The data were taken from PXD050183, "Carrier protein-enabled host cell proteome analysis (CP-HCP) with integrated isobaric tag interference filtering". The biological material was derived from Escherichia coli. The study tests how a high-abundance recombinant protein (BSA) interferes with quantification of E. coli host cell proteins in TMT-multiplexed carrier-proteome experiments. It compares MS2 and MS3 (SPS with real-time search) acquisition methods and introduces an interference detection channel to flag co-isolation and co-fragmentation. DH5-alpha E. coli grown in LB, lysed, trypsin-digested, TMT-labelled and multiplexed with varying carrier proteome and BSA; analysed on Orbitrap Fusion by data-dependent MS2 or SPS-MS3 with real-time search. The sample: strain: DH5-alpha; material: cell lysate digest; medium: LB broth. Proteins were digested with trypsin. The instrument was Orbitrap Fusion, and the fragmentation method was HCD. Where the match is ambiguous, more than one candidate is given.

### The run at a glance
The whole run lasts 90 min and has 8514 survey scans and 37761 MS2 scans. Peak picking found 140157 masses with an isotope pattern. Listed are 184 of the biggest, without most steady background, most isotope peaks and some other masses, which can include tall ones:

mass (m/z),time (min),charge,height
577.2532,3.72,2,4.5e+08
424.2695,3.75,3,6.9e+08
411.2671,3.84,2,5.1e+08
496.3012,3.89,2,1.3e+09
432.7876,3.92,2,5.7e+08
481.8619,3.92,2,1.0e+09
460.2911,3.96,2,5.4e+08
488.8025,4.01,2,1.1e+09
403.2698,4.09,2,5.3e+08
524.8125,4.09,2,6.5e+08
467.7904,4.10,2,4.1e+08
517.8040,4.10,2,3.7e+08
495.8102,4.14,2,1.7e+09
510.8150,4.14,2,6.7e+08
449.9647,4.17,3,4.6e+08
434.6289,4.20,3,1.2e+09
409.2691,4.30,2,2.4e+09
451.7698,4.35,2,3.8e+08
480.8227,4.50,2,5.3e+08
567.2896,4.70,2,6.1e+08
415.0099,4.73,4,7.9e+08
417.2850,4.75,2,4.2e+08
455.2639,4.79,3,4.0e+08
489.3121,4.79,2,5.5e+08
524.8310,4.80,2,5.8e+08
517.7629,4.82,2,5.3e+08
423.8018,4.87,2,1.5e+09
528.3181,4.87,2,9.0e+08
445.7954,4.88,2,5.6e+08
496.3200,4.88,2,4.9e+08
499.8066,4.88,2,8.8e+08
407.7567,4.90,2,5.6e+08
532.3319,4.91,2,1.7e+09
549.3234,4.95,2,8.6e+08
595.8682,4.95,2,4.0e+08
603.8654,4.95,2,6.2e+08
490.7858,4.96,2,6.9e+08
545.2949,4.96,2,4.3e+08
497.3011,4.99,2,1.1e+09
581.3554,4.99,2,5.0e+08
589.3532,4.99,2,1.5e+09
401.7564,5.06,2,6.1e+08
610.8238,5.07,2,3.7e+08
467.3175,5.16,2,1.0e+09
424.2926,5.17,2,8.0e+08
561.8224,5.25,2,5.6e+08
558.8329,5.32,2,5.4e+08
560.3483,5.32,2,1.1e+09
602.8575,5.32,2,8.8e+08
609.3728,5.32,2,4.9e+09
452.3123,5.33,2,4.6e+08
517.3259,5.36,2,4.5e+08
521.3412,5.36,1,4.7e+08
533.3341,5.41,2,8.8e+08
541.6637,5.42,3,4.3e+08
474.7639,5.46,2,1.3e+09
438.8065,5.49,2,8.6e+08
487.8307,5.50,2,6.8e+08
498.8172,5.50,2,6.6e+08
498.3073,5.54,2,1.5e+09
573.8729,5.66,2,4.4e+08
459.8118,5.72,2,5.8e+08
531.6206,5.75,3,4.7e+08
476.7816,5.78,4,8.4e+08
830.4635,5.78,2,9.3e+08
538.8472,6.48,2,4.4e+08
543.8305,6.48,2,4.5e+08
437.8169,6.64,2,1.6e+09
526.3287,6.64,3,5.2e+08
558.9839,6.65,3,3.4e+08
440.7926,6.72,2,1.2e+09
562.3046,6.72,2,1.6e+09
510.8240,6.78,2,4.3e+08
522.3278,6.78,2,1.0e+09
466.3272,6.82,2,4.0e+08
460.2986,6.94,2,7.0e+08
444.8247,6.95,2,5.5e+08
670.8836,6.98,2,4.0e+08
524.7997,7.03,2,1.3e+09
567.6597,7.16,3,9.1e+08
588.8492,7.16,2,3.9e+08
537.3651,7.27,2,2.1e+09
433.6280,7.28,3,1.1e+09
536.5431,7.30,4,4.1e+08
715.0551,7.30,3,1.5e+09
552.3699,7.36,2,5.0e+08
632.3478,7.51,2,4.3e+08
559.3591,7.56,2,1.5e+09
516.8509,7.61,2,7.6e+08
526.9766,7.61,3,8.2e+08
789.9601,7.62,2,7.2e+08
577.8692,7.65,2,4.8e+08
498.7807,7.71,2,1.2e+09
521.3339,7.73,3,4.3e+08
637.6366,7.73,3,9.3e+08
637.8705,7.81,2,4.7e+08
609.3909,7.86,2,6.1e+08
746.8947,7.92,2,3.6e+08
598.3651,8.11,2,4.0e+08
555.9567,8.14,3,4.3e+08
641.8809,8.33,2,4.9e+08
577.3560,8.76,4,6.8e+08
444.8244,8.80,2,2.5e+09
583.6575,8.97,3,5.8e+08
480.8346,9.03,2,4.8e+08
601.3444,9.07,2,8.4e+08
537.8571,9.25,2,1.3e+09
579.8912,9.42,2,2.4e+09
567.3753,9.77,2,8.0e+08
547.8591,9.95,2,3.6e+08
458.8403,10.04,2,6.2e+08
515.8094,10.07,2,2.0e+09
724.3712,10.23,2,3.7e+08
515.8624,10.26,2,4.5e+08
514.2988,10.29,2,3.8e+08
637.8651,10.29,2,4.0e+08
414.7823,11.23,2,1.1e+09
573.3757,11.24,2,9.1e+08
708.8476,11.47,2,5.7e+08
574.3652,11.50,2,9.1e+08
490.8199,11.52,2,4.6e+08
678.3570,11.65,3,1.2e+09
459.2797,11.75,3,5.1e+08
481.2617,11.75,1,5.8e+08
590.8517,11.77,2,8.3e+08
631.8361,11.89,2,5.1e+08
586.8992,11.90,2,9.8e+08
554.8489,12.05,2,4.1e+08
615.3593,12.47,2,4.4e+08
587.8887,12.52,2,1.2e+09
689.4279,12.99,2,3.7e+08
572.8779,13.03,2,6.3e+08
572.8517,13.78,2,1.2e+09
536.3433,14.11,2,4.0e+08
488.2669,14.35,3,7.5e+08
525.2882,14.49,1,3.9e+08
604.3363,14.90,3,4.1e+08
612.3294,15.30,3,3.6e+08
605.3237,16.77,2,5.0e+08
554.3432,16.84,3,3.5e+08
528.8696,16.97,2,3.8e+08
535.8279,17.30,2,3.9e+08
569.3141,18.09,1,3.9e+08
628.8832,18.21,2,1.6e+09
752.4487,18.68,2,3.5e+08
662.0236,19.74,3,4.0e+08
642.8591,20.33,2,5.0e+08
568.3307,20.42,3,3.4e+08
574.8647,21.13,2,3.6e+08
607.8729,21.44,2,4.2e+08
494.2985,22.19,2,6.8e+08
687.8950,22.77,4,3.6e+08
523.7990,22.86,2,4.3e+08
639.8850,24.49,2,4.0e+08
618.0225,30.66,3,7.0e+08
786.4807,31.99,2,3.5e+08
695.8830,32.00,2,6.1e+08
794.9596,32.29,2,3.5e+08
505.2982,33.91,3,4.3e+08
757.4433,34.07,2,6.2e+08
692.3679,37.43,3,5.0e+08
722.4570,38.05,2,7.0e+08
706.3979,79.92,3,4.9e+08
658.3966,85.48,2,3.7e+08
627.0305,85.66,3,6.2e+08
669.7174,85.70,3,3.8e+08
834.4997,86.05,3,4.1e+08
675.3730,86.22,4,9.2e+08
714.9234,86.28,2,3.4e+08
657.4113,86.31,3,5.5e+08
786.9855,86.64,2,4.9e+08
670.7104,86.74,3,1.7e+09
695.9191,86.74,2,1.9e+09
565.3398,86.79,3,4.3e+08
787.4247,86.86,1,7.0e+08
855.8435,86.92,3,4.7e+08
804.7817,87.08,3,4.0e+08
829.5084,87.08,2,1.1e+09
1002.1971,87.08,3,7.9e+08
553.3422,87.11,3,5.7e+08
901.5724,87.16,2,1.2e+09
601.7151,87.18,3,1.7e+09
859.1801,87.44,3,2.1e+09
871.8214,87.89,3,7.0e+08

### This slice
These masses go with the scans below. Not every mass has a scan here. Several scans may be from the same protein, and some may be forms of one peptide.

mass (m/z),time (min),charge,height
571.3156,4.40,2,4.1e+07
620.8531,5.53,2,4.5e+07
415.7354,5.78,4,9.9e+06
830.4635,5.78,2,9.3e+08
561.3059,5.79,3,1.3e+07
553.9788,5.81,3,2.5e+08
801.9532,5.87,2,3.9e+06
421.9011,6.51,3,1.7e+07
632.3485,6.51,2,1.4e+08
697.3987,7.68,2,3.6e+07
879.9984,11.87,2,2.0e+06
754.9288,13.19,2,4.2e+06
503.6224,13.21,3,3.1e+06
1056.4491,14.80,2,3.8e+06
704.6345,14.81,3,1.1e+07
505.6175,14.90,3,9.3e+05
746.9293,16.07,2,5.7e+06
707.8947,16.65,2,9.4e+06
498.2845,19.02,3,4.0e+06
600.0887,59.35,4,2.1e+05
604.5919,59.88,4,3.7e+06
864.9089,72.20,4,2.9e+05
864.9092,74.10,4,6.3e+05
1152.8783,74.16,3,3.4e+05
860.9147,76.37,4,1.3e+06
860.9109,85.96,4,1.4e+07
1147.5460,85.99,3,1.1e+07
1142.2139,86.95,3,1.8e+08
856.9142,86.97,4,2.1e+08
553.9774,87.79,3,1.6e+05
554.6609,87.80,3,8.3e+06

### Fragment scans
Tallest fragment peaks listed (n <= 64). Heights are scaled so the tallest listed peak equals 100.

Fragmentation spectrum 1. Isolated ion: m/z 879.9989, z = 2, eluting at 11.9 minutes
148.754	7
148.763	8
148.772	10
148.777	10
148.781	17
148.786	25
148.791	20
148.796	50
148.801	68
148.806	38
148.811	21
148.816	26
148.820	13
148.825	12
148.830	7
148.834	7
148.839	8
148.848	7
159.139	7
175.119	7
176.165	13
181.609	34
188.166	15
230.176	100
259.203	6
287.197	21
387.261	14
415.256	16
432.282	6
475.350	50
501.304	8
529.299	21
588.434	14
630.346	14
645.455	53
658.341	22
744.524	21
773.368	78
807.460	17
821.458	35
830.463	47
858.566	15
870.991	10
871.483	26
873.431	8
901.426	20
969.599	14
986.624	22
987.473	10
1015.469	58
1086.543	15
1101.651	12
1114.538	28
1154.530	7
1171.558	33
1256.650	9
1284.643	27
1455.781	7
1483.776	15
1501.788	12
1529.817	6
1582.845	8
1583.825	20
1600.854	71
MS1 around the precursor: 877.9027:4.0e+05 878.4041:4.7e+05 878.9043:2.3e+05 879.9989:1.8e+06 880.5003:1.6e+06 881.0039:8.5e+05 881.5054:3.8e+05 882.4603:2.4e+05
Sequence: [TMT6plex]-GQNEDQNVGIK[TMT6plex]V [near certain]
Protein: Chaperonin GroEL (groEL, P0A6F7)
Fragment annotation: b5+ = 773.368 | b7+ = 1015.469 | y4+ = 645.455 | y2+ = 475.350 | b11++ = 821.458 | b9+ = 1171.558 | b8+ = 1114.538 | b10+ = 1284.643 | precursor-NH3++ = 871.483 | b4+ = 658.341 | y7+ = 986.624 | b1+ = 287.197 | b3+ = 529.299 | y5+ = 744.524 | b6+ = 901.426 | b2+ = 415.256 | y6+ = 858.566 | a8+ = 1086.543 | y3+ = 588.434 | a2+ = 387.261 | y7-NH3+ = 969.599 | a4+ = 630.346 | y8+ = 1101.651 | a7+ = 987.473 | precursor-H2O++ = 870.991 | a10+ = 1256.650 | a3+ = 501.304 | a6+ = 873.431 | y11-NH3+ = 1455.781 | b9-NH3+ = 1154.530 | a1+ = 259.203

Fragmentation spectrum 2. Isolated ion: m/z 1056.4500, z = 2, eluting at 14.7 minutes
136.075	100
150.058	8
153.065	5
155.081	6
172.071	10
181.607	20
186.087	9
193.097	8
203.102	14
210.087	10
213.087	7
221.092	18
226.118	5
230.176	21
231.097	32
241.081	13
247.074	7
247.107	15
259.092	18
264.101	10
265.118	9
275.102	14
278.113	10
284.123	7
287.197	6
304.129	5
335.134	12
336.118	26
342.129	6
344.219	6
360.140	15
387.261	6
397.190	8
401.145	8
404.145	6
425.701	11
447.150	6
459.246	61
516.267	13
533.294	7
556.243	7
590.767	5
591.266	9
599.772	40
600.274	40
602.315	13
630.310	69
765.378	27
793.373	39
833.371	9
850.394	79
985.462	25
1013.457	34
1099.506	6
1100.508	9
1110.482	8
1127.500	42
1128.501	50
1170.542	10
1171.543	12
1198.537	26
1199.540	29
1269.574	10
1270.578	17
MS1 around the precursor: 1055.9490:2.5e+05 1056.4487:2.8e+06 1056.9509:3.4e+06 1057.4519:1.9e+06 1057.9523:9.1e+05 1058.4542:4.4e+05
Sequence: [TMT6plex]-GGDGNYGYNAATEEYGNM [near certain]
Protein: Chaperonin GroEL (groEL, P0A6F7)
Fragment annotation: Y immonium = 136.075 | b7+ = 850.394 | b5+ = 630.310 | b3+ = 459.246 | b9+ isotope = 1128.501 | b9+ = 1127.500 | b6+ = 793.373 | b8+ = 1013.457 | internal TE = 231.097 | b10+ isotope = 1199.540 | a6+ = 765.378 | b10+ = 1198.537 | a8+ = 985.462 | internal EE = 259.092 | internal YG = 221.092 | internal TEE = 360.140 | internal TE-CO = 203.102 | b4+ = 516.267 | a5+ = 602.315 | internal EE-H2O = 241.081 | internal GNY = 335.134 | a10+ isotope = 1171.543 | internal NY = 278.113 | y2+ = 264.101 | b11+ = 1269.574 | a10+ = 1170.542 | internal GN = 172.071 | b7-NH3+ = 833.371 | internal NA = 186.087 | b9-NH3+ = 1110.482 | y1+ = 150.058 | internal YG-CO = 193.097 | internal TE-H2O = 213.087 | y2-NH3+ = 247.074 | b1+ = 287.197 | internal TEE-H2O = 342.129 | a9+ = 1099.506 | b2+ = 344.219

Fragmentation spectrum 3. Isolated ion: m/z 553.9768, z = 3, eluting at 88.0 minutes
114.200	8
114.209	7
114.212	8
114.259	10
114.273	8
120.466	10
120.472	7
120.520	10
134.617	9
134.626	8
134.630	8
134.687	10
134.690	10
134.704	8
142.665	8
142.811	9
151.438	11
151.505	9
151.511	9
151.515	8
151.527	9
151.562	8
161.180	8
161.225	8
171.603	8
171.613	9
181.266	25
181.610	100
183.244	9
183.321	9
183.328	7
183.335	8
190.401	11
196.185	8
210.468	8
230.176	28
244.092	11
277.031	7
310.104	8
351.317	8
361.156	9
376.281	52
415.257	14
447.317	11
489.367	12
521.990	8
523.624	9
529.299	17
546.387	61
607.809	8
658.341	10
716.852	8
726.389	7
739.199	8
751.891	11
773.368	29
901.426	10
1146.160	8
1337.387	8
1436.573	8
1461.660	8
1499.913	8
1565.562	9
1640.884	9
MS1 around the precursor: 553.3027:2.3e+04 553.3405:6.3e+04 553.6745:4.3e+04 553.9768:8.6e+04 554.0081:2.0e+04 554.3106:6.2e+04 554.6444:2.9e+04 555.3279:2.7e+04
Against scan 1, the neutral mass is about 99.07 Da lighter. The peaks in common include that scan's b2+, b3+, b4+, b5+ and b6+. Moved by the same mass: scan 1's y2+ to 376.281 (y1+ here), y3+ to 489.367 (y2+ here), y4+ to 546.387 (y3+ here).
Sequence: [TMT6plex]-GQNEDQNVGIK[TMT6plex] [near certain]
Protein: Chaperonin GroEL (groEL, P0A6F7)
Fragment annotation: y3+ = 546.387 | y1+ = 376.281 | b5+ = 773.368 | b3+ = 529.299 | b2+ = 415.257 | y2+ = 489.367 | b4+ = 658.341 | b6+ = 901.426

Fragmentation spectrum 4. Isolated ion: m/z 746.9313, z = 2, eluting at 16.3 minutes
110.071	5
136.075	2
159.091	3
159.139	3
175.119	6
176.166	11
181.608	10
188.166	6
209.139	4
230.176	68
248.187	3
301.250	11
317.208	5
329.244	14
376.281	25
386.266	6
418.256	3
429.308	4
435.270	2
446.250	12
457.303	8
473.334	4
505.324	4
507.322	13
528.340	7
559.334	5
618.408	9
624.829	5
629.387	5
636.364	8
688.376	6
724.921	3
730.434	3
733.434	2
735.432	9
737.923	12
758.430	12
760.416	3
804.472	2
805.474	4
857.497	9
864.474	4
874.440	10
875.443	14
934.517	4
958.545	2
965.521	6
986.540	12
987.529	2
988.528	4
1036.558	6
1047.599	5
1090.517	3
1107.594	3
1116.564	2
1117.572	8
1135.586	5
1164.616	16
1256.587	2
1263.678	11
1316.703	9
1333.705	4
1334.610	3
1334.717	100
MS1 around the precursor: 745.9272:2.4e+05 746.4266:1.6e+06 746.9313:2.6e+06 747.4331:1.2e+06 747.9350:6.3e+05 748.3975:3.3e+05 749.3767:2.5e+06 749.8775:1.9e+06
Sequence: [TMT6plex]-VGAATEVEMK[TMT6plex] [near certain]
Protein: Chaperonin GroEL (groEL, P0A6F7)
Fragment annotation: y1+ = 376.281 | y9+ = 1164.616 | b1+ = 329.244 | y2+ = 507.322 | precursor-H2O++ = 737.923 | b6+ = 758.430 | b8+ = 986.540 | a1+ = 301.250 | b7+ = 857.497 | y4+ = 735.432 | b9+ = 1117.572 | y3+ = 636.364 | b3+ = 457.303 | b4+ = 528.340 | y6+ = 965.521 | y7+ = 1036.558 | b2+ = 386.266 | b5+ = 629.387 | a3+ = 429.308 | y5+ = 864.474 | y8+ = 1107.594 | a6+ = 730.434 | a8+ = 958.545

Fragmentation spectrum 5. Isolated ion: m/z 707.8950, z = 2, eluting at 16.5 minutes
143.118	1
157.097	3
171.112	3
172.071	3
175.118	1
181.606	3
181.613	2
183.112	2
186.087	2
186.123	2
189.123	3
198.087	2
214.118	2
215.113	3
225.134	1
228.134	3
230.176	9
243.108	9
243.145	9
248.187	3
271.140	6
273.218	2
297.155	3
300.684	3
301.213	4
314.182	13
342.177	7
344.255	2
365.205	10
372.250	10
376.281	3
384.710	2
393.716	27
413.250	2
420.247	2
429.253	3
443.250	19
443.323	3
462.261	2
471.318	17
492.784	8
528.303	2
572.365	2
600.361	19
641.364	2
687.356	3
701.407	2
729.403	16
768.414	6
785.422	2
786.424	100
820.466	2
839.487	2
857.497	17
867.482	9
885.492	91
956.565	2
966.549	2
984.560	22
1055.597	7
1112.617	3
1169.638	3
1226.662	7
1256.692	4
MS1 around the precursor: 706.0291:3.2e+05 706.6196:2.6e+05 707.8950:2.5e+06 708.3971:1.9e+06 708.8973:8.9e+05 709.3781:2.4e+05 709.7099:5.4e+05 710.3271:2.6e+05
Sequence: [TMT6plex]-AAVEEGVVAGGGVA [near certain]
Protein: Chaperonin GroEL (groEL, P0A6F7)
Fragment annotation: b6+ = 786.424 | b7+ = 885.492 | b8+ = 984.560 | b4+ = 600.361 | a7+ = 857.497 | b3+ = 471.318 | b5+ = 729.403 | b2+ = 372.250 | b7-H2O+ = 867.482 | internal AGGG = 243.108 | b9+ = 1055.597 | b12+ = 1226.662 | internal GGGV = 271.140 | b6-H2O+ = 768.414 | b1+ = 301.213 | internal GGG = 172.071 | y2+ = 189.123 | y2-H2O+ = 171.112 | y3-H2O+ = 228.134 | b10+ = 1112.617 | a3+ = 443.323 | b11+ = 1169.638 | internal GV = 157.097 | internal GGV = 214.118 | internal AGG = 186.087 | a8+ = 956.565 | a4+ = 572.365 | a5+ = 701.407 | b8-H2O+ = 966.549 | a2+ = 344.255

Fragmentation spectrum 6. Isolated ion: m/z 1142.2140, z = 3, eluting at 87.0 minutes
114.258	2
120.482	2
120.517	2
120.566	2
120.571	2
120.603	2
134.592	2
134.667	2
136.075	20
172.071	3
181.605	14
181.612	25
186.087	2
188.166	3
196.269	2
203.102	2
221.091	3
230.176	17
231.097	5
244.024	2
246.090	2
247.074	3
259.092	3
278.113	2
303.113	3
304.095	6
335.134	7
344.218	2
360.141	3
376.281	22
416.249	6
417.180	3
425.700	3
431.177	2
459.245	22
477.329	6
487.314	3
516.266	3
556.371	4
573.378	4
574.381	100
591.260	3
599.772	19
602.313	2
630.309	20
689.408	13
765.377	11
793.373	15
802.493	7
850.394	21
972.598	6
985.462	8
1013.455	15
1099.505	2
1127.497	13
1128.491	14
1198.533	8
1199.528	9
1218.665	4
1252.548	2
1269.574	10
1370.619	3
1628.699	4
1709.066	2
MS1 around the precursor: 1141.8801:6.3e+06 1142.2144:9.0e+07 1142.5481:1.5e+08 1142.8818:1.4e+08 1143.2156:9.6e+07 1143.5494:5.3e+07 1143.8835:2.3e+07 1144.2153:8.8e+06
Compared with scan 2, the neutral mass is about 1312.73 Da heavier. The peaks in common include scan 2's b4+, b5+, b6+, b7+, b8+, b9+, b10+ and b11+.
Sequence: [TMT6plex]-GGDGNYGYNAATEEYGNMIDMGILDPTK[TMT6plex] [near certain]
Protein: Chaperonin GroEL (groEL, P0A6F7)
Fragment annotation: y3+ = 574.381 | y1+ = 376.281 | b3+ = 459.245 | b7+ = 850.394 | Y immonium = 136.075 | b5+ = 630.309 | b8+ = 1013.455 | b6+ = 793.373 | b9+ isotope = 1128.491 | y4+ = 689.408 | b9+ = 1127.497 | a6+ = 765.377 | b11+ = 1269.574 | b10+ isotope = 1199.528 | a8+ = 985.462 | b10+ = 1198.533 | internal GNY = 335.134 | y5+ = 802.493 | y2+ = 477.329 | y7+ = 972.598 | internal TE = 231.097 | y3-H2O+ = 556.371 | b14+ = 1628.699 | y9+ = 1218.665 | b12+ = 1370.619 | internal TEE = 360.141 | internal GNM = 303.113 | internal GN = 172.071 | b4+ = 516.266 | internal EE = 259.092 | internal IDMG = 417.180 | internal YG = 221.091 | internal DM = 247.074 | internal NA = 186.087 | internal NM = 246.090 | b11-NH3+ = 1252.548 | internal NY = 278.113 | b2+ = 344.218 | internal TE-CO = 203.102 | internal ATEE = 431.177 | a5+ = 602.313 | a9+ = 1099.505

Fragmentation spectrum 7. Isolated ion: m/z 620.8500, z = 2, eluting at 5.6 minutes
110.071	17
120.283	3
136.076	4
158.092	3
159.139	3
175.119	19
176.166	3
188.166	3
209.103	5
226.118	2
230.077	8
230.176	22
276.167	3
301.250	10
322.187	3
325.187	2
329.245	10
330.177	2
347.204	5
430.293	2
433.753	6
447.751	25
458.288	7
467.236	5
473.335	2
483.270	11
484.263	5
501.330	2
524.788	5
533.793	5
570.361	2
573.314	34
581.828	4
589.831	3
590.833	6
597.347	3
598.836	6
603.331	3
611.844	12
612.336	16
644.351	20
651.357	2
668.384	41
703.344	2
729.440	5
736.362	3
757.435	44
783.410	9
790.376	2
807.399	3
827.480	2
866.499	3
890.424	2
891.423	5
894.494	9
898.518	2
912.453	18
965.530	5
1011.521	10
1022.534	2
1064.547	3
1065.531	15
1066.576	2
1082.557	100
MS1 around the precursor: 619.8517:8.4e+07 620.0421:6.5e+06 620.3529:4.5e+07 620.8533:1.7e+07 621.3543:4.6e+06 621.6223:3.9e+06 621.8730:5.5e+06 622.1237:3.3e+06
Sequence: [TMT6plex]-VEDALHATR [near certain]
Protein: Chaperonin GroEL (groEL, P0A6F7)
Fragment annotation: b5+ = 757.435 | y6+ = 668.384 | b3+ = 573.314 | b6++ = 447.751 | b4+ = 644.351 | y1+ = 175.119 | y8+ = 912.453 | H immonium = 110.071 | precursor-NH3++ = 612.336 | precursor-H2O++ = 611.844 | b7++ = 483.270 | a1+ = 301.250 | b1+ = 329.245 | y7+ = 783.410 | b6+ = 894.494 | b2+ = 458.288 | y4-NH3+ = 467.236 | b8++ = 533.793 | b8-H2O++ = 524.788 | internal HA = 209.103 | a5+ = 729.440 | b7+ = 965.530 | y4+ = 484.263 | y3+ = 347.204 | y2+ = 276.167 | a6+ = 866.499 | internal ALH = 322.187 | y1-NH3+ = 158.092 | y5+ = 597.347 | y3-NH3+ = 330.177 | b8+ = 1066.576 | a2+ = 430.293 | y6-NH3+ = 651.357

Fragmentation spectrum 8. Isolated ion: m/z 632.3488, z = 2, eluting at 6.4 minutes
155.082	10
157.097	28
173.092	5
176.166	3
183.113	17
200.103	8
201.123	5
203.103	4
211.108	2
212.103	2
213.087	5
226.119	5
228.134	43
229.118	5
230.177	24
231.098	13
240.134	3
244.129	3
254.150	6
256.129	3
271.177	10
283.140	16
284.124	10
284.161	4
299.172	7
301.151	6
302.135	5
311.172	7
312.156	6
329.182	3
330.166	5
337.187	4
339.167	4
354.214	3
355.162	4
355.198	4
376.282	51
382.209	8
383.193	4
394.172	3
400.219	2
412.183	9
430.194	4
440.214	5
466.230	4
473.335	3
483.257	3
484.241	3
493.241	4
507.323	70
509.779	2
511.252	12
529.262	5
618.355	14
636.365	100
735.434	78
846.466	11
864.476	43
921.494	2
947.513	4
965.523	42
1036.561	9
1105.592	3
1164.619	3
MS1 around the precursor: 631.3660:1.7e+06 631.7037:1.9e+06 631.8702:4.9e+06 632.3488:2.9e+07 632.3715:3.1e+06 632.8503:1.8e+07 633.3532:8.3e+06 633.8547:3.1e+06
Against scan 4, this peptide measures about 229.16 Da lighter. The peaks in common include scan 4's y1+, y2+, y3+, y4+, y5+, y6+, y7+ and y9+. Moved by the same mass: that scan's b2+ to 157.097, b3+ to 228.134, b4+ to 299.172, b5+ to 400.219, b6+ to 529.262.
Sequence: VGAATEVEMK[TMT6plex] [near certain]
Protein: Chaperonin GroEL (groEL, P0A6F7)
Fragment annotation: y3+ = 636.365 | y4+ = 735.434 | y2+ = 507.323 | y1+ = 376.282 | b3+ = 228.134 | y5+ = 864.476 | y6+ = 965.523 | b2+ = 157.097 | y3-H2O+ = 618.355 | internal TE = 231.098 | b6-H2O+ = 511.252 | y5-H2O+ = 846.466 | a4+ = 271.177 | internal ATE-H2O = 284.124 | internal AT-H2O = 155.082 | y7+ = 1036.561 | internal GAA = 200.103 | b5-H2O+ = 382.209 | b4+ = 299.172 | internal GAAT = 301.151 | internal TEV-H2O = 312.156 | internal EV-CO = 201.123 | internal TEV = 330.166 | internal EV = 229.118 | internal AAT-H2O = 226.119 | internal AT = 173.092 | internal ATE = 302.135 | internal TE-H2O = 213.087 | b6+ = 529.262 | internal TE-CO = 203.103 | y6-H2O+ = 947.513 | y6++ = 483.257 | internal AAT = 244.129 | y9+ = 1164.619 | b5+ = 400.219 | internal EV-H2O = 211.108 | y7-H2O++ = 509.779

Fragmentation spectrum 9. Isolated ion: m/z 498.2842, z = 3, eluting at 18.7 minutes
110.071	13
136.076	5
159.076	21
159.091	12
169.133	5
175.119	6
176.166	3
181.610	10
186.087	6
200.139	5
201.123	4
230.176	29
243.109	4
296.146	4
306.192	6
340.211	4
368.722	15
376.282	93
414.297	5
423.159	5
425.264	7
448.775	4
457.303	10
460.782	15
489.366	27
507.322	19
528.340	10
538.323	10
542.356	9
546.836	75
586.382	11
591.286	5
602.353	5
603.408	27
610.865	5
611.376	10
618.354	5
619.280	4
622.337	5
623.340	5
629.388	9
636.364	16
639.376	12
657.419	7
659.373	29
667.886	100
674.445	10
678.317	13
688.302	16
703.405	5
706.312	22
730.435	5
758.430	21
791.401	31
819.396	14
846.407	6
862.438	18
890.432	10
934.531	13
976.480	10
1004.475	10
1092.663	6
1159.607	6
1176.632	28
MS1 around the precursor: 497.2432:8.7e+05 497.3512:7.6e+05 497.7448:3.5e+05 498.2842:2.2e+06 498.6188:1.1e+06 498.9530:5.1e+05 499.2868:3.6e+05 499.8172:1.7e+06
The same neutral mass as scan 4, in a different charge state, but 2 min later. Shared peaks include scan 4's b3+, b4+, b5+, b6+, y1+, y2+ and y3+.
Sequence: [TMT6plex]-VGAATEVEMK[TMT6plex] [very likely]
Protein: Chaperonin GroEL (groEL, P0A6F7)
Fragment annotation: y1+ = 376.282 | b6+ = 758.430 | y2+ = 507.322 | y3+ = 636.364 | b4+ = 528.340 | b5-H2O+ = 611.376 | b3+ = 457.303 | b5+ = 629.388 | y3-H2O+ = 618.354 | a6+ = 730.435

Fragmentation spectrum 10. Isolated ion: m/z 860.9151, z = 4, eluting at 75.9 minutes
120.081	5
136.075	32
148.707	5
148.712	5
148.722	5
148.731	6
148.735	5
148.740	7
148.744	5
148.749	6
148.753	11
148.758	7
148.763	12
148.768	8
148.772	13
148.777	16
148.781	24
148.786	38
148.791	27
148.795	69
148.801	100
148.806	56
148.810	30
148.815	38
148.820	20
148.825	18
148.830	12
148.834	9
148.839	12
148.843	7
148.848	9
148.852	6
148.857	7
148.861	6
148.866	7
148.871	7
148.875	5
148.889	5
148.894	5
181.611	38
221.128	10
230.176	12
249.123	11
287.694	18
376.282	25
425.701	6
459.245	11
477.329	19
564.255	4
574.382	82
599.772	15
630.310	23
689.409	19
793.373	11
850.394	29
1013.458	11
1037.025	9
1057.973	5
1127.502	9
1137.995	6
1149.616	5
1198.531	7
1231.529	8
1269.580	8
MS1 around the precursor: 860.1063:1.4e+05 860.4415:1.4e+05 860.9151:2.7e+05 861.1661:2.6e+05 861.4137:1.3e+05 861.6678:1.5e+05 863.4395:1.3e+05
Against scan 6, this peptide measures about 16.01 Da heavier. Recurring here: that scan's b8+, b9+, b10+, b11+, y1+, y2+, y3+ and y4+.
Sequence: [TMT6plex]-GGDGNYGYNAATEEYGNMIDM[Oxidation]GILDPTK[TMT6plex] [toss-up]; [TMT6plex]-GGDGNYGYNAATEEYGNM[Oxidation]IDMGILDPTK[TMT6plex] [long shot]
Positional isomers that this scan does not fully resolve.
Protein: Chaperonin GroEL (groEL, P0A6F7)
Fragment annotation (best match): y3+ = 574.382 | Y immonium = 136.075 | b7+ = 850.394 | y1+ = 376.282 | b5+ = 630.310 | y4+ = 689.409 | y2+ = 477.329 | y3++ = 287.694 | b6+ = 793.373 | b8+ = 1013.458 | b3+ = 459.245 | b9+ = 1127.502 | b11+ = 1269.580 | b10+ = 1198.531

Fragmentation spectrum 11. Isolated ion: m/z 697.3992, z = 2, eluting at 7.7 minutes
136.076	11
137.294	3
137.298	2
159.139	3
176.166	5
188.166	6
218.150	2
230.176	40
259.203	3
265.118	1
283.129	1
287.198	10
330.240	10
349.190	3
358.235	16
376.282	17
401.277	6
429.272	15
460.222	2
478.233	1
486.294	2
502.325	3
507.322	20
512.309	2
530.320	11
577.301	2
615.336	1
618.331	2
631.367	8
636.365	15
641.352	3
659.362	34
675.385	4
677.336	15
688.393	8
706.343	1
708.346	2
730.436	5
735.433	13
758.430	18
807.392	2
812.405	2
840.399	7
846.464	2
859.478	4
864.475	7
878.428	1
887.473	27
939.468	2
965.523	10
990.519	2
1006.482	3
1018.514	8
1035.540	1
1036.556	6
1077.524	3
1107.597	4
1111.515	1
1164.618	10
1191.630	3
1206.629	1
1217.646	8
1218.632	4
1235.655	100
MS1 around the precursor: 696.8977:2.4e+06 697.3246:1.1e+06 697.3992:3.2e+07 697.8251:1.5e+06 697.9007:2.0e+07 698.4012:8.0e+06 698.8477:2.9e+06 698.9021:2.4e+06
Against scan 9, the neutral mass is about 99.05 Da lighter. Shared peaks include that scan's y1+, y2+ and y3+.
Sequence: [TMT6plex]-GAATEVEMK[TMT6plex] [near certain]
Protein: Chaperonin GroEL (groEL, P0A6F7)
Fragment annotation: b5+ = 659.362 | b7+ = 887.473 | y2+ = 507.322 | b6+ = 758.430 | y1+ = 376.282 | b2+ = 358.235 | b3+ = 429.272 | y3+ = 636.365 | y4+ = 735.433 | b4+ = 530.320 | a2+ = 330.240 | y6+ = 965.523 | b1+ = 287.198 | a5+ = 631.367 | precursor-H2O++ = 688.393 | b8+ = 1018.514 | y5+ = 864.475 | y7+ = 1036.556 | a3+ = 401.277 | a6+ = 730.436 | a7+ = 859.478 | y8+ = 1107.597 | a1+ = 259.203 | b5-H2O+ = 641.352 | a4+ = 502.325 | y5-H2O+ = 846.464 | a8+ = 990.519 | b4-H2O+ = 512.309

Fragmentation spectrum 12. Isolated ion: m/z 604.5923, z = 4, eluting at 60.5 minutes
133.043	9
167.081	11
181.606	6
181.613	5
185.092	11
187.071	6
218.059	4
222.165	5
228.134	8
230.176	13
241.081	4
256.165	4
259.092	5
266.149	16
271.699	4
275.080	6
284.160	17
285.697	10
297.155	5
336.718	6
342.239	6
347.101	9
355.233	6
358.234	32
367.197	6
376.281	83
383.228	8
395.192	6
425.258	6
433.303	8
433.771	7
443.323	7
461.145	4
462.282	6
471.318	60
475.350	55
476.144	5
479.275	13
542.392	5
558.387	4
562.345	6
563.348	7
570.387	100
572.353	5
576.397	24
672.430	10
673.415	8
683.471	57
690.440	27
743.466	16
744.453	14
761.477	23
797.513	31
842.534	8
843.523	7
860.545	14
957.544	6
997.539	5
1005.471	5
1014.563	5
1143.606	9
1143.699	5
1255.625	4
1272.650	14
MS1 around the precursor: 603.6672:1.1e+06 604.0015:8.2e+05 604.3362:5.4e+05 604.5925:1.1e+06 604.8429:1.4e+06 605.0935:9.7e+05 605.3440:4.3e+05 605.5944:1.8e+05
Sequence: [TMT6plex]-QIVLNC[Carbamidomethyl]GEEPSVVANTVK[TMT6plex] [near certain]
Protein: Chaperonin GroEL (groEL, P0A6F7)
Fragment annotation: b3+ = 570.387 | y1+ = 376.281 | b2+ = 471.318 | b4+ = 683.471 | y2+ = 475.350 | b1+ = 358.234 | b5+ = 797.513 | y4+ = 690.440 | y3+ = 576.397 | y5+ = 761.477 | internal PSV = 284.160 | internal PSV-H2O = 266.149 | y5-H2O+ = 743.466 | y6+ = 860.545 | y5-NH3+ = 744.453 | b9+ = 1272.650 | internal PS-H2O = 167.081 | internal PS = 185.092 | y4-H2O+ = 672.430 | internal C[Carbamidomethyl]GE = 347.101 | b8+ = 1143.606 | C(cam) immonium = 133.043 | internal LN = 228.134 | internal PSVV = 383.228 | y6-H2O+ = 842.534 | y4-NH3+ = 673.415 | y9-H2O++ = 563.348 | y6-NH3+ = 843.523 | a2+ = 443.323 | internal NC[Carbamidomethyl] = 275.080 | b6+ = 957.544 | y4-H2O++ = 336.718 | internal GE = 187.071 | a3+ = 542.392 | internal EE = 259.092 | y9+ = 1143.699 | b7-NH3+ = 997.539 | b7+ = 1014.563 | y9++ = 572.353 | y3-H2O+ = 558.387 | b9-NH3+ = 1255.625 | internal EE-H2O = 241.081 | internal C[Carbamidomethyl]G = 218.059 | internal NC[Carbamidomethyl]GE = 461.145

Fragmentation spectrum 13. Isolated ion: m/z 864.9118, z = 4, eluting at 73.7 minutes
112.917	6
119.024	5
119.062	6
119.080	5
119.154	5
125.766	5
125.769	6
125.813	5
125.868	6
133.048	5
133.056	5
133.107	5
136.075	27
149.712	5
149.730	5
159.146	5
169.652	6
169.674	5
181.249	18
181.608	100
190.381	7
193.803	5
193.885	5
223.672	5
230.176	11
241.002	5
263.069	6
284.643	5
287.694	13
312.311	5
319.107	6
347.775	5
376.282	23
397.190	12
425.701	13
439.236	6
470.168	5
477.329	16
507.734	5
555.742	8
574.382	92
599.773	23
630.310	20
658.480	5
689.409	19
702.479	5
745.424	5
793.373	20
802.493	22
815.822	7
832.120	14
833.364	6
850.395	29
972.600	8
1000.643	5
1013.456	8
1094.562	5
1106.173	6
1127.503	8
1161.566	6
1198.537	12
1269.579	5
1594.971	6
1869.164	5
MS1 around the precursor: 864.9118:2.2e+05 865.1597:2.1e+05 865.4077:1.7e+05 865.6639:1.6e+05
Compared with scan 6, the neutral mass is about 32.00 Da heavier. The peaks in common include that scan's b10+, b11+, y1+, y2+, y3+, y4+, y5+ and y7+.
Sequence: [TMT6plex]-GGDGNYGYNAATEEYGNM[Oxidation]IDM[Oxidation]GILDPTK[TMT6plex] [very likely]
Protein: Chaperonin GroEL (groEL, P0A6F7)
Fragment annotation: y3+ = 574.382 | b7+ = 850.395 | Y immonium = 136.075 | y1+ = 376.282 | y5+ = 802.493 | b5+ = 630.310 | b6+ = 793.373 | y4+ = 689.409 | y2+ = 477.329 | y3++ = 287.694 | b10+ = 1198.537 | y7+ = 972.600 | b8+ = 1013.456 | b9+ = 1127.503 | internal GNM[Oxidation] = 319.107 | internal DM[Oxidation] = 263.069 | b7-NH3+ = 833.364 | b11+ = 1269.579

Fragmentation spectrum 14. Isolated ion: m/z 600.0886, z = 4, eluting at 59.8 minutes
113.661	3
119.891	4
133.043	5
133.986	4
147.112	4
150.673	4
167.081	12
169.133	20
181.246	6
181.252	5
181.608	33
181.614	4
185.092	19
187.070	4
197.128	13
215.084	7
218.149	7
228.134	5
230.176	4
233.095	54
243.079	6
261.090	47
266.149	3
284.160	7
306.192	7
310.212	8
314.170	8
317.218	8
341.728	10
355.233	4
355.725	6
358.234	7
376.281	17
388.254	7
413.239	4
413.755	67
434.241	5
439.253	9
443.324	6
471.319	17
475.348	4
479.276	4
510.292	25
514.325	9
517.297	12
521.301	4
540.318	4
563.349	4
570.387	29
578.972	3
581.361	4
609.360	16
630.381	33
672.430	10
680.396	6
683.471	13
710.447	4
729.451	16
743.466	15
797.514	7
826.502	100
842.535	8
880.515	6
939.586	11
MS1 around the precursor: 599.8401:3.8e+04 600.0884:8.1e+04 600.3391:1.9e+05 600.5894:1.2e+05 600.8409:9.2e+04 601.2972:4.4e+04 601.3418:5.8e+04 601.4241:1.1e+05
Relative to scan 12, this peptide measures about 18.01 Da lighter. The peaks in common include scan 12's b1+, b2+, b3+, b4+, b5+, y1+ and y2+. Moved by the same mass, divided by the ion's charge: that scan's y4+ to 672.430, y5+ to 743.466, y6+ to 842.535, y9++ to 563.349.
Sequence: [TMT6plex]-QIVLNC[Carbamidomethyl]GEEPSVVANT[Dehydrated]VK[TMT6plex] [very likely]
Protein: Chaperonin GroEL (groEL, P0A6F7)
Fragment annotation: b3+ = 570.387 | b2+ = 471.319 | y1+ = 376.281 | y5+ = 743.466 | b4+ = 683.471 | y4+ = 672.430 | y6+ = 842.535 | b1+ = 358.234 | b5+ = 797.514 | a2+ = 443.324 | C(cam) immonium = 133.043 | y2+ = 475.348 | y9++ = 563.349

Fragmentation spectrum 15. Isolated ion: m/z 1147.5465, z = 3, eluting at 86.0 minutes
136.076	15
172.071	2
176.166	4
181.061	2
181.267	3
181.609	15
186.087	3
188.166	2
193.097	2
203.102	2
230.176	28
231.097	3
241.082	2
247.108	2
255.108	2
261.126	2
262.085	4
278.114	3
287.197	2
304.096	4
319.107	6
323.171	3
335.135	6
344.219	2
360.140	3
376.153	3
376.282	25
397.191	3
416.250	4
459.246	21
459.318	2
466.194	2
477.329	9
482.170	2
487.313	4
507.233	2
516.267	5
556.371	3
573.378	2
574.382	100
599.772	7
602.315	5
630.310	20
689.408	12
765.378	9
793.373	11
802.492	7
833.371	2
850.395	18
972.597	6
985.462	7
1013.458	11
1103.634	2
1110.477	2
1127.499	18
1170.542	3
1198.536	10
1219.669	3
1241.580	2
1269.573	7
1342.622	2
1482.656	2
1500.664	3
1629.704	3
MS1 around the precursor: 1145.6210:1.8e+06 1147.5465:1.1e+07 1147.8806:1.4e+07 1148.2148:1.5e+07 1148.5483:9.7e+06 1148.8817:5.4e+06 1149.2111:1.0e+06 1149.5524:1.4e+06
Against scan 13, the neutral mass is about 16.00 Da lighter. Recurring here: that scan's b10+, b11+, y1+, y2+, y3+, y4+, y5+ and y7+.
Sequence: [TMT6plex]-GGDGNYGYNAATEEYGNM[Oxidation]IDMGILDPTK[TMT6plex] [very likely]; [TMT6plex]-GGDGNYGYNAATEEYGNMIDM[Oxidation]GILDPTK[TMT6plex] [long shot]
Positional isomers that this scan does not fully resolve.
Protein: Chaperonin GroEL (groEL, P0A6F7)
Fragment annotation (best match): y3+ = 574.382 | y1+ = 376.282 | b3+ = 459.246 | b5+ = 630.310 | b7+ = 850.395 | b9+ = 1127.499 | Y immonium = 136.076 | y4+ = 689.408 | b6+ = 793.373 | b8+ = 1013.458 | b10+ = 1198.536 | y2+ = 477.329 | a6+ = 765.378 | b11+ = 1269.573 | a8+ = 985.462 | y5+ = 802.492 | internal GNY = 335.135 | y7+ = 972.597 | internal GNM[Oxidation] = 319.107 | a5+ = 602.315 | b4+ = 516.267 | internal NM[Oxidation] = 262.085 | internal DMG = 304.096 | y3-H2O+ = 556.371 | internal NA = 186.087 | internal TE = 231.097 | internal TEE = 360.140 | a10+ = 1170.542 | internal NY = 278.114 | internal TE-CO = 203.102 | internal GN = 172.071 | y8+ = 1103.634 | b9-NH3+ = 1110.477 | b7-NH3+ = 833.371 | b1+ = 287.197 | y2-H2O+ = 459.318 | internal M[Oxidation]I = 261.126 | internal YGNM[Oxidation] = 482.170 | b13-NH3+ = 1482.656 | b2+ = 344.219 | a11+ = 1241.580

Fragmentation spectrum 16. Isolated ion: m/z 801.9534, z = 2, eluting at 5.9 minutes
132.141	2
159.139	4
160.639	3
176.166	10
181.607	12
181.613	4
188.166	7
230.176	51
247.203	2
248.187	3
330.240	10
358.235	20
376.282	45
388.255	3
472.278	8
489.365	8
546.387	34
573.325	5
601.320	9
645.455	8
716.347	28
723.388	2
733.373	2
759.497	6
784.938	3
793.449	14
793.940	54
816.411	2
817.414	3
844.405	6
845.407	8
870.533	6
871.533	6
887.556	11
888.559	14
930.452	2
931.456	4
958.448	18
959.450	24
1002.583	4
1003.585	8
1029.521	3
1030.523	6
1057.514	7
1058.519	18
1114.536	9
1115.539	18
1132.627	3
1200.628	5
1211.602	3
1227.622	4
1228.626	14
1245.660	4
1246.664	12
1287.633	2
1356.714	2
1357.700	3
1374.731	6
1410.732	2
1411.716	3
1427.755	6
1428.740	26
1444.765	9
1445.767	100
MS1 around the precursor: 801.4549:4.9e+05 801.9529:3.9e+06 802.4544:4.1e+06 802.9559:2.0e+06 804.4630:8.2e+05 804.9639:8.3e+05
Relative to scan 3, this peptide measures about 57.02 Da lighter. The peaks in common include scan 3's y1+, y2+ and y3+. Moved by the same mass: scan 3's b2+ to 358.235 (b1+ here), b3+ to 472.278 (b2+ here), b4+ to 601.320 (b3+ here), b5+ to 716.347 (b4+ here), b6+ to 844.405 (b5+ here).
Sequence: [TMT6plex]-QNEDQNVGIK[TMT6plex] [near certain]
Protein: Chaperonin GroEL (groEL, P0A6F7)
Fragment annotation: y1+ = 376.282 | y3+ = 546.387 | b4+ = 716.347 | b1+ = 358.235 | b6+ = 958.448 | y9-NH3+ = 1228.626 | precursor-NH3++ = 793.449 | y6+ = 887.556 | a1+ = 330.240 | b3+ = 601.320 | b8+ = 1114.536 | y2+ = 489.365 | y4+ = 645.455 | b2+ = 472.278 | b7+ = 1057.514 | b5+ = 844.405 | y5+ = 759.497 | y6-NH3+ isotope = 871.533 | y6-NH3+ = 870.533 | a3+ = 573.325 | b9+ = 1227.622 | y9+ = 1245.660 | y7+ = 1002.583 | a7+ = 1029.521 | a5+ = 816.411 | a6+ = 930.452

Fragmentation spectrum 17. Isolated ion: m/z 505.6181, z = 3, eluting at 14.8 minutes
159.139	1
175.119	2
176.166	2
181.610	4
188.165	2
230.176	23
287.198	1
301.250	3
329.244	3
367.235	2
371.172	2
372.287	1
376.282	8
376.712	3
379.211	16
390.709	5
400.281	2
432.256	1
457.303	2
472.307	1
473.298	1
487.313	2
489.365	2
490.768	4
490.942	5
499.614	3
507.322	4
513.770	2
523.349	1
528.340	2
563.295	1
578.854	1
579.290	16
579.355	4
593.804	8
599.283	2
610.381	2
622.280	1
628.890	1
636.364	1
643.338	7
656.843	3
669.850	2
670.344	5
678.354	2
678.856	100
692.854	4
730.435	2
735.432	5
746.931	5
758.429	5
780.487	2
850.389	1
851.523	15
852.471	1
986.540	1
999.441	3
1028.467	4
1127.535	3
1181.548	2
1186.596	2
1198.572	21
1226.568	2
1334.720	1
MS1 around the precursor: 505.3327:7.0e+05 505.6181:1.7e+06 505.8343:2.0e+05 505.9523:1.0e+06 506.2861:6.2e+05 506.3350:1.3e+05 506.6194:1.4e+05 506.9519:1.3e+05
Sequence: [TMT6plex]-VGAATEVEMK[TMT6plex], carrying a sodium ion in place of a proton (+21.982 Da) at an undetermined site [toss-up]
Protein: Chaperonin GroEL (groEL, P0A6F7), if the peptide is right
Fragment annotation: y9++ = 593.804 | y1+ = 376.282 | y4+ = 735.432 | y2+ = 507.322 | precursor-H2O+++ = 499.614 | b1+ = 329.244 | a1+ = 301.250 | b4+ = 528.340 | b3+ = 457.303 | y9+ = 1186.596 | y3+ = 636.364

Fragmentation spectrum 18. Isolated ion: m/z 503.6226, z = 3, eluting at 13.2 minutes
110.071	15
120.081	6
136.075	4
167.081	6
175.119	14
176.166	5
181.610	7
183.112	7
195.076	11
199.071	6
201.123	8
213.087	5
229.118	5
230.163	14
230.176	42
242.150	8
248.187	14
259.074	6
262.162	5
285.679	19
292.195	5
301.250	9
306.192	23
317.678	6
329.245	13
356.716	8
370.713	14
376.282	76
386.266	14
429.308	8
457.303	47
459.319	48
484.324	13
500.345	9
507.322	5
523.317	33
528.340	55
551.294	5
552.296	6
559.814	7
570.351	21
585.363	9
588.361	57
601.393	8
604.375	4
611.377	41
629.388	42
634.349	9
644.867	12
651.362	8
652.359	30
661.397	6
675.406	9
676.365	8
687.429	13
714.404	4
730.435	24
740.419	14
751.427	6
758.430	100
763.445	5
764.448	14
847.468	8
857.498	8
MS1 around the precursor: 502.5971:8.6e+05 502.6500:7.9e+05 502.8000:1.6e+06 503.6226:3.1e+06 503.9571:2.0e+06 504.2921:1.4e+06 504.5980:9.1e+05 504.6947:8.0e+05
Relative to scan 4, this peptide measures about 16.00 Da heavier. Shared peaks include scan 4's b1+, b2+, b3+, b4+, b5+, b6+, b7+ and y1+. Shifted by that mass: scan 4's y2+ to 523.317, y3+ to 652.359, y4+ to 751.427.
Sequence: [TMT6plex]-VGAATEVEM[Oxidation]K[TMT6plex] [near certain]
Protein: Chaperonin GroEL (groEL, P0A6F7)
Fragment annotation: b6+ = 758.430 | y1+ = 376.282 | y3-CH4SO+ = 588.361 | b4+ = 528.340 | y2-CH4SO+ = 459.319 | b3+ = 457.303 | b5+ = 629.388 | b5-H2O+ = 611.377 | y2+ = 523.317 | y3+ = 652.359 | a6+ = 730.435 | y2-CH4SO++ = 230.163 | b2+ = 386.266 | b6-H2O+ = 740.419 | y4-CH4SO+ = 687.429 | b1+ = 329.245 | a1+ = 301.250 | y3-H2O+ = 634.349 | a4+ = 500.345 | a3+ = 429.308 | a5+ = 601.393 | b7+ = 857.498 | y3-H2O++ = 317.678 | y4+ = 751.427 | y2++ = 262.162

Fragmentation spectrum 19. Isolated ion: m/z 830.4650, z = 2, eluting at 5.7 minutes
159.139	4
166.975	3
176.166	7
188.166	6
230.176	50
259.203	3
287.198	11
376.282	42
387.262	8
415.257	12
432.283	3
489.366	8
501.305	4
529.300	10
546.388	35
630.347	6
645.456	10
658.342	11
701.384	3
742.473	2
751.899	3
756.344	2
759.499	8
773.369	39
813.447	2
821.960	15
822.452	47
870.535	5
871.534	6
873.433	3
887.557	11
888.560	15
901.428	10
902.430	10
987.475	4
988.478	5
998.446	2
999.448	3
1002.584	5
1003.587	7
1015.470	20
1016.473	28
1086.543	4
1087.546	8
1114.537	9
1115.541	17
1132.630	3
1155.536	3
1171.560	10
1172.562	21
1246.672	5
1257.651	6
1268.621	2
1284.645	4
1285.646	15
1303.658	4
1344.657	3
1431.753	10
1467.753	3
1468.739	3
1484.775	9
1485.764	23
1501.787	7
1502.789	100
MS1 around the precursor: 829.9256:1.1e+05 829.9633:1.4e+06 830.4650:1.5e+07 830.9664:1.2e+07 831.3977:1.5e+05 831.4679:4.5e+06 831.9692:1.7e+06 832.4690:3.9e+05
The same neutral mass as scan 3, at another charge, but 82 min earlier. Shared peaks include scan 3's b2+, b3+, b4+, b5+, b6+, y1+, y2+ and y3+.
Sequence: [TMT6plex]-GQNEDQNVGIK[TMT6plex] [near certain]
Protein: Chaperonin GroEL (groEL, P0A6F7)
Fragment annotation: y1+ = 376.282 | b5+ = 773.369 | y3+ = 546.388 | b7+ = 1015.470 | precursor-NH3++ = 821.960 | b2+ = 415.257 | b4+ = 658.342 | y6+ = 887.557 | b1+ = 287.198 | b6+ isotope = 902.430 | b6+ = 901.428 | y4+ = 645.456 | b9+ = 1171.560 | b3+ = 529.300 | b8+ = 1114.537 | y2+ = 489.366 | a2+ = 387.262 | y5+ = 759.499 | a4+ = 630.347 | y6-NH3+ = 870.535 | y7+ = 1002.584 | a8+ = 1086.543 | b10+ = 1284.645 | a7+ = 987.475 | a3+ = 501.305 | a6+ = 873.433 | a1+ = 259.203 | b7-NH3+ isotope = 999.448 | b7-NH3+ = 998.446 | b5-NH3+ = 756.344 | y5-NH3+ = 742.473

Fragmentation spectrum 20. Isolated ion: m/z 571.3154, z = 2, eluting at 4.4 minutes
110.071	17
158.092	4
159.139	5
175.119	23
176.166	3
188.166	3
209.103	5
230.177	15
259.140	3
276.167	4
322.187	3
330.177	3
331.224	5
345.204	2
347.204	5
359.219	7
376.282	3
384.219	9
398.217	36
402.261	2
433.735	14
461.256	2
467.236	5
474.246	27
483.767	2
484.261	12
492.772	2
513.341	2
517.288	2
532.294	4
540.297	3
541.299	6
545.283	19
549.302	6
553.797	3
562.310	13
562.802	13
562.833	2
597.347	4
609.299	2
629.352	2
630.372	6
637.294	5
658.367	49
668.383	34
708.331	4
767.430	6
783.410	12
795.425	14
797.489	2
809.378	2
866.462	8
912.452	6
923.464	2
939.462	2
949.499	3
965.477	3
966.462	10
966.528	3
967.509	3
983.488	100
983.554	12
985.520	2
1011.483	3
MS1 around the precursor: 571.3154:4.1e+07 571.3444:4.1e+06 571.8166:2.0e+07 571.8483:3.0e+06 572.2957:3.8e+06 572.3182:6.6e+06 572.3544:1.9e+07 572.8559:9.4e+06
Compared with scan 7, the neutral mass is about 99.07 Da lighter. Recurring here: that scan's y1+, y2+, y3+, y4+, y5+, y6+ and y7+. Moved by the same mass: scan 7's b2+ to 359.219 (b1+ here), b3+ to 474.246 (b2+ here), b4+ to 545.283 (b3+ here), b5+ to 658.367 (b4+ here), b6+ to 795.425 (b5+ here).
Sequence: [TMT6plex]-EDALHATR [near certain]
Protein: Chaperonin GroEL (groEL, P0A6F7)
Fragment annotation: b4+ = 658.367 | b5++ = 398.217 | y6+ = 668.383 | b2+ = 474.246 | y1+ = 175.119 | b3+ = 545.283 | H immonium = 110.071 | b6++ = 433.735 | b5+ = 795.425 | precursor-NH3++ = 562.802 | precursor-H2O++ = 562.310 | y7+ = 783.410 | y4+ = 484.261 | b6+ = 866.462 | b1+ = 359.219 | a4+ = 630.372 | a5+ = 767.430 | internal HA = 209.103 | y4-NH3+ = 467.236 | y3+ = 347.204 | a1+ = 331.224 | y2+ = 276.167 | y5+ = 597.347 | y1-NH3+ = 158.092 | y2-NH3+ = 259.140 | internal ALH = 322.187 | y3-NH3+ = 330.177 | b7+ = 967.509 | b7-H2O+ = 949.499 | a3+ = 517.288

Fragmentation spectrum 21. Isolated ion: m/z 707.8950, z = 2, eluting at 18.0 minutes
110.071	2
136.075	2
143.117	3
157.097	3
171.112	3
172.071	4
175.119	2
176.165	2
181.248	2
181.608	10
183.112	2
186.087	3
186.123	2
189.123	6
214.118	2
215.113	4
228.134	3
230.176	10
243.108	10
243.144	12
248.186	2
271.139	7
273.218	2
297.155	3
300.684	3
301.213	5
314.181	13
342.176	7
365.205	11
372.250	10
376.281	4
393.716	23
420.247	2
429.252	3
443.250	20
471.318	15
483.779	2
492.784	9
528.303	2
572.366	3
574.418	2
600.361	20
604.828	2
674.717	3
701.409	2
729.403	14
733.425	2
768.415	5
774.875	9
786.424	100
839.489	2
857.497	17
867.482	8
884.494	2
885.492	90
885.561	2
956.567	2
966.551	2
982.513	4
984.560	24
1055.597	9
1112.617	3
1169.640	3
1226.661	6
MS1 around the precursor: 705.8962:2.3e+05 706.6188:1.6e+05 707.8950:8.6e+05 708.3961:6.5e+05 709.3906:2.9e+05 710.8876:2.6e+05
The same precursor as scan 5, but 2 min later. Recurring here: that scan's b6+, b7+, b8+, b9+, b10+, b11+, b12+ and y2+.
Sequence: [TMT6plex]-AAVEEGVVAGGGVA [near certain]
Protein: Chaperonin GroEL (groEL, P0A6F7)
Fragment annotation: b6+ = 786.424 | b7+ = 885.492 | b8+ = 984.560 | b4+ = 600.361 | a7+ = 857.497 | b3+ = 471.318 | b5+ = 729.403 | internal AGGG = 243.108 | b2+ = 372.250 | b9+ = 1055.597 | b7-H2O+ = 867.482 | internal GGGV = 271.139 | b12+ = 1226.661 | y2+ = 189.123 | b6-H2O+ = 768.415 | b1+ = 301.213 | internal GGG = 172.071 | b11+ = 1169.640 | b10+ = 1112.617 | y3-H2O+ = 228.134 | y2-H2O+ = 171.112 | internal GV = 157.097 | a4+ = 572.366 | internal AGG = 186.087 | b8-H2O+ = 966.551 | internal GGV = 214.118 | a5+ = 701.409 | a8+ = 956.567

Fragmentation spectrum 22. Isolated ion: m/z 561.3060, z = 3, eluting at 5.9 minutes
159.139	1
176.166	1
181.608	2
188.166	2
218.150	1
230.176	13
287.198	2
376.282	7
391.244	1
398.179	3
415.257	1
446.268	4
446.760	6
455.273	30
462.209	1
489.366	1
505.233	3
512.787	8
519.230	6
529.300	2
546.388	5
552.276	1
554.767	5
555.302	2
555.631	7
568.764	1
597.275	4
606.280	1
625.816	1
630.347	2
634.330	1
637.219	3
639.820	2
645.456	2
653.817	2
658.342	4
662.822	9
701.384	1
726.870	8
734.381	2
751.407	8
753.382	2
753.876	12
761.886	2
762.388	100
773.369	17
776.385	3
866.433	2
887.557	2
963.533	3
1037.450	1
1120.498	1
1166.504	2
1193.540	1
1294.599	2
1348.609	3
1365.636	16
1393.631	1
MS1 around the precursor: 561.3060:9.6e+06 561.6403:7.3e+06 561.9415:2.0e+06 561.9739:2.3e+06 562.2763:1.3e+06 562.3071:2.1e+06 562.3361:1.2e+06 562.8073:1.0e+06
Sequence: unknown

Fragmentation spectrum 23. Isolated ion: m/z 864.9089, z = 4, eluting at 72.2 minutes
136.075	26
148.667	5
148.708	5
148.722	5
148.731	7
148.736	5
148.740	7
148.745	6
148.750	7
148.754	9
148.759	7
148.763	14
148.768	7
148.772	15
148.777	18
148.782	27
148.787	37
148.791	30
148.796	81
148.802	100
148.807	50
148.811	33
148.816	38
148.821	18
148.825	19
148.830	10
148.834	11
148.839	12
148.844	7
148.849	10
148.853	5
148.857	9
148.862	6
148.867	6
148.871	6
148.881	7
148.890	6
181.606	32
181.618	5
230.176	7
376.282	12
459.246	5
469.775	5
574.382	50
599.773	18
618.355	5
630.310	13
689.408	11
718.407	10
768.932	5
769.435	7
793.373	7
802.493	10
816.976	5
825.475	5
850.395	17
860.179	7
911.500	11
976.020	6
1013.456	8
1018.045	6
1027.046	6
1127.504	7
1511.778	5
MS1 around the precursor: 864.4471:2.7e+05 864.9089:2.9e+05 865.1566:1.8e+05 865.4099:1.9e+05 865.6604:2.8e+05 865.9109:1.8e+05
Same precursor as scan 13, but 2 min earlier. The peaks in common include scan 13's b6+, b7+, b8+, b9+, y1+, y3+, y4+ and y5+.
Sequence: [TMT6plex]-GGDGNYGYNAATEEYGNM[Oxidation]IDM[Oxidation]GILDPTK[TMT6plex] [very likely]
Protein: Chaperonin GroEL (groEL, P0A6F7)
Fragment annotation: y3+ = 574.382 | Y immonium = 136.075 | b7+ = 850.395 | b5+ = 630.310 | y1+ = 376.282 | y4+ = 689.408 | y5+ = 802.493 | b8+ = 1013.456 | b9+ = 1127.504 | b6+ = 793.373 | b3+ = 459.246

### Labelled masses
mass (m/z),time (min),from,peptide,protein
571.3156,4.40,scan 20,[TMT6plex]-EDALHATR,groEL
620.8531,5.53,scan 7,[TMT6plex]-VEDALHATR,groEL
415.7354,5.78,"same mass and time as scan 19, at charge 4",[TMT6plex]-GQNEDQNVGIK[TMT6plex],groEL
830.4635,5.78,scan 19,[TMT6plex]-GQNEDQNVGIK[TMT6plex],groEL
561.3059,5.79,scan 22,not assigned,-
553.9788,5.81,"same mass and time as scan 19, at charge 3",[TMT6plex]-GQNEDQNVGIK[TMT6plex],groEL
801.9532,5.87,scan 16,[TMT6plex]-QNEDQNVGIK[TMT6plex],groEL
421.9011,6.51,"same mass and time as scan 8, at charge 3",VGAATEVEMK[TMT6plex],groEL
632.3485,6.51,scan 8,VGAATEVEMK[TMT6plex],groEL
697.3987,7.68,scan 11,[TMT6plex]-GAATEVEMK[TMT6plex],groEL
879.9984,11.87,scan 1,[TMT6plex]-GQNEDQNVGIK[TMT6plex]V,groEL
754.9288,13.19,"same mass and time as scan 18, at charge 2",[TMT6plex]-VGAATEVEM[Oxidation]K[TMT6plex],groEL
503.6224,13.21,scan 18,[TMT6plex]-VGAATEVEM[Oxidation]K[TMT6plex],groEL
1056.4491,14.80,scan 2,[TMT6plex]-GGDGNYGYNAATEEYGNM,groEL
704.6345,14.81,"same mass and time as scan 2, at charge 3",[TMT6plex]-GGDGNYGYNAATEEYGNM,groEL
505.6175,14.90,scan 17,[TMT6plex]-VGAATEVEMK[TMT6plex] with a sodium ion in place of a proton (+21.982 Da) (unlocalised) (only a guess),"groEL, if the peptide is right"
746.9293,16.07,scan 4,[TMT6plex]-VGAATEVEMK[TMT6plex],groEL
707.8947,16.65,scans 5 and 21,[TMT6plex]-AAVEEGVVAGGGVA,groEL
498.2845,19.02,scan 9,[TMT6plex]-VGAATEVEMK[TMT6plex],groEL
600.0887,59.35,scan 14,[TMT6plex]-QIVLNC[Carbamidomethyl]GEEPSVVANT[Dehydrated]VK[TMT6plex],groEL
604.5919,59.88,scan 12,[TMT6plex]-QIVLNC[Carbamidomethyl]GEEPSVVANTVK[TMT6plex],groEL
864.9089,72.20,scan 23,[TMT6plex]-GGDGNYGYNAATEEYGNM[Oxidation]IDM[Oxidation]GILDPTK[TMT6plex],groEL
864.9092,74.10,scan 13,[TMT6plex]-GGDGNYGYNAATEEYGNM[Oxidation]IDM[Oxidation]GILDPTK[TMT6plex],groEL
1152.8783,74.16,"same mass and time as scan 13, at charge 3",[TMT6plex]-GGDGNYGYNAATEEYGNM[Oxidation]IDM[Oxidation]GILDPTK[TMT6plex],groEL
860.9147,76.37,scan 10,[TMT6plex]-GGDGNYGYNAATEEYGNMIDM[Oxidation]GILDPTK[TMT6plex] (site uncertain),groEL
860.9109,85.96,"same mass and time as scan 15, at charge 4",[TMT6plex]-GGDGNYGYNAATEEYGNM[Oxidation]IDMGILDPTK[TMT6plex] (site uncertain),groEL
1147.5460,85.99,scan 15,[TMT6plex]-GGDGNYGYNAATEEYGNM[Oxidation]IDMGILDPTK[TMT6plex] (site uncertain),groEL
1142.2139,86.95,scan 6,[TMT6plex]-GGDGNYGYNAATEEYGNMIDMGILDPTK[TMT6plex],groEL
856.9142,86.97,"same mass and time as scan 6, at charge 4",[TMT6plex]-GGDGNYGYNAATEEYGNMIDMGILDPTK[TMT6plex],groEL
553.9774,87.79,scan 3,[TMT6plex]-GQNEDQNVGIK[TMT6plex],groEL
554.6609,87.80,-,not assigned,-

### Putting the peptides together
- Scans 1, 2, 3, 4, 5, 6, 7, 8, 9, 10, 11, 12, 13, 14, 15, 16, 18, 19, 20, 21 and 23: 11 peptides of Chaperonin GroEL (groEL, P0A6F7). These scans cover residues 381-390, 396-418, 431-442 and 453-498 of its 548 residues. Scan 17 may belong here too.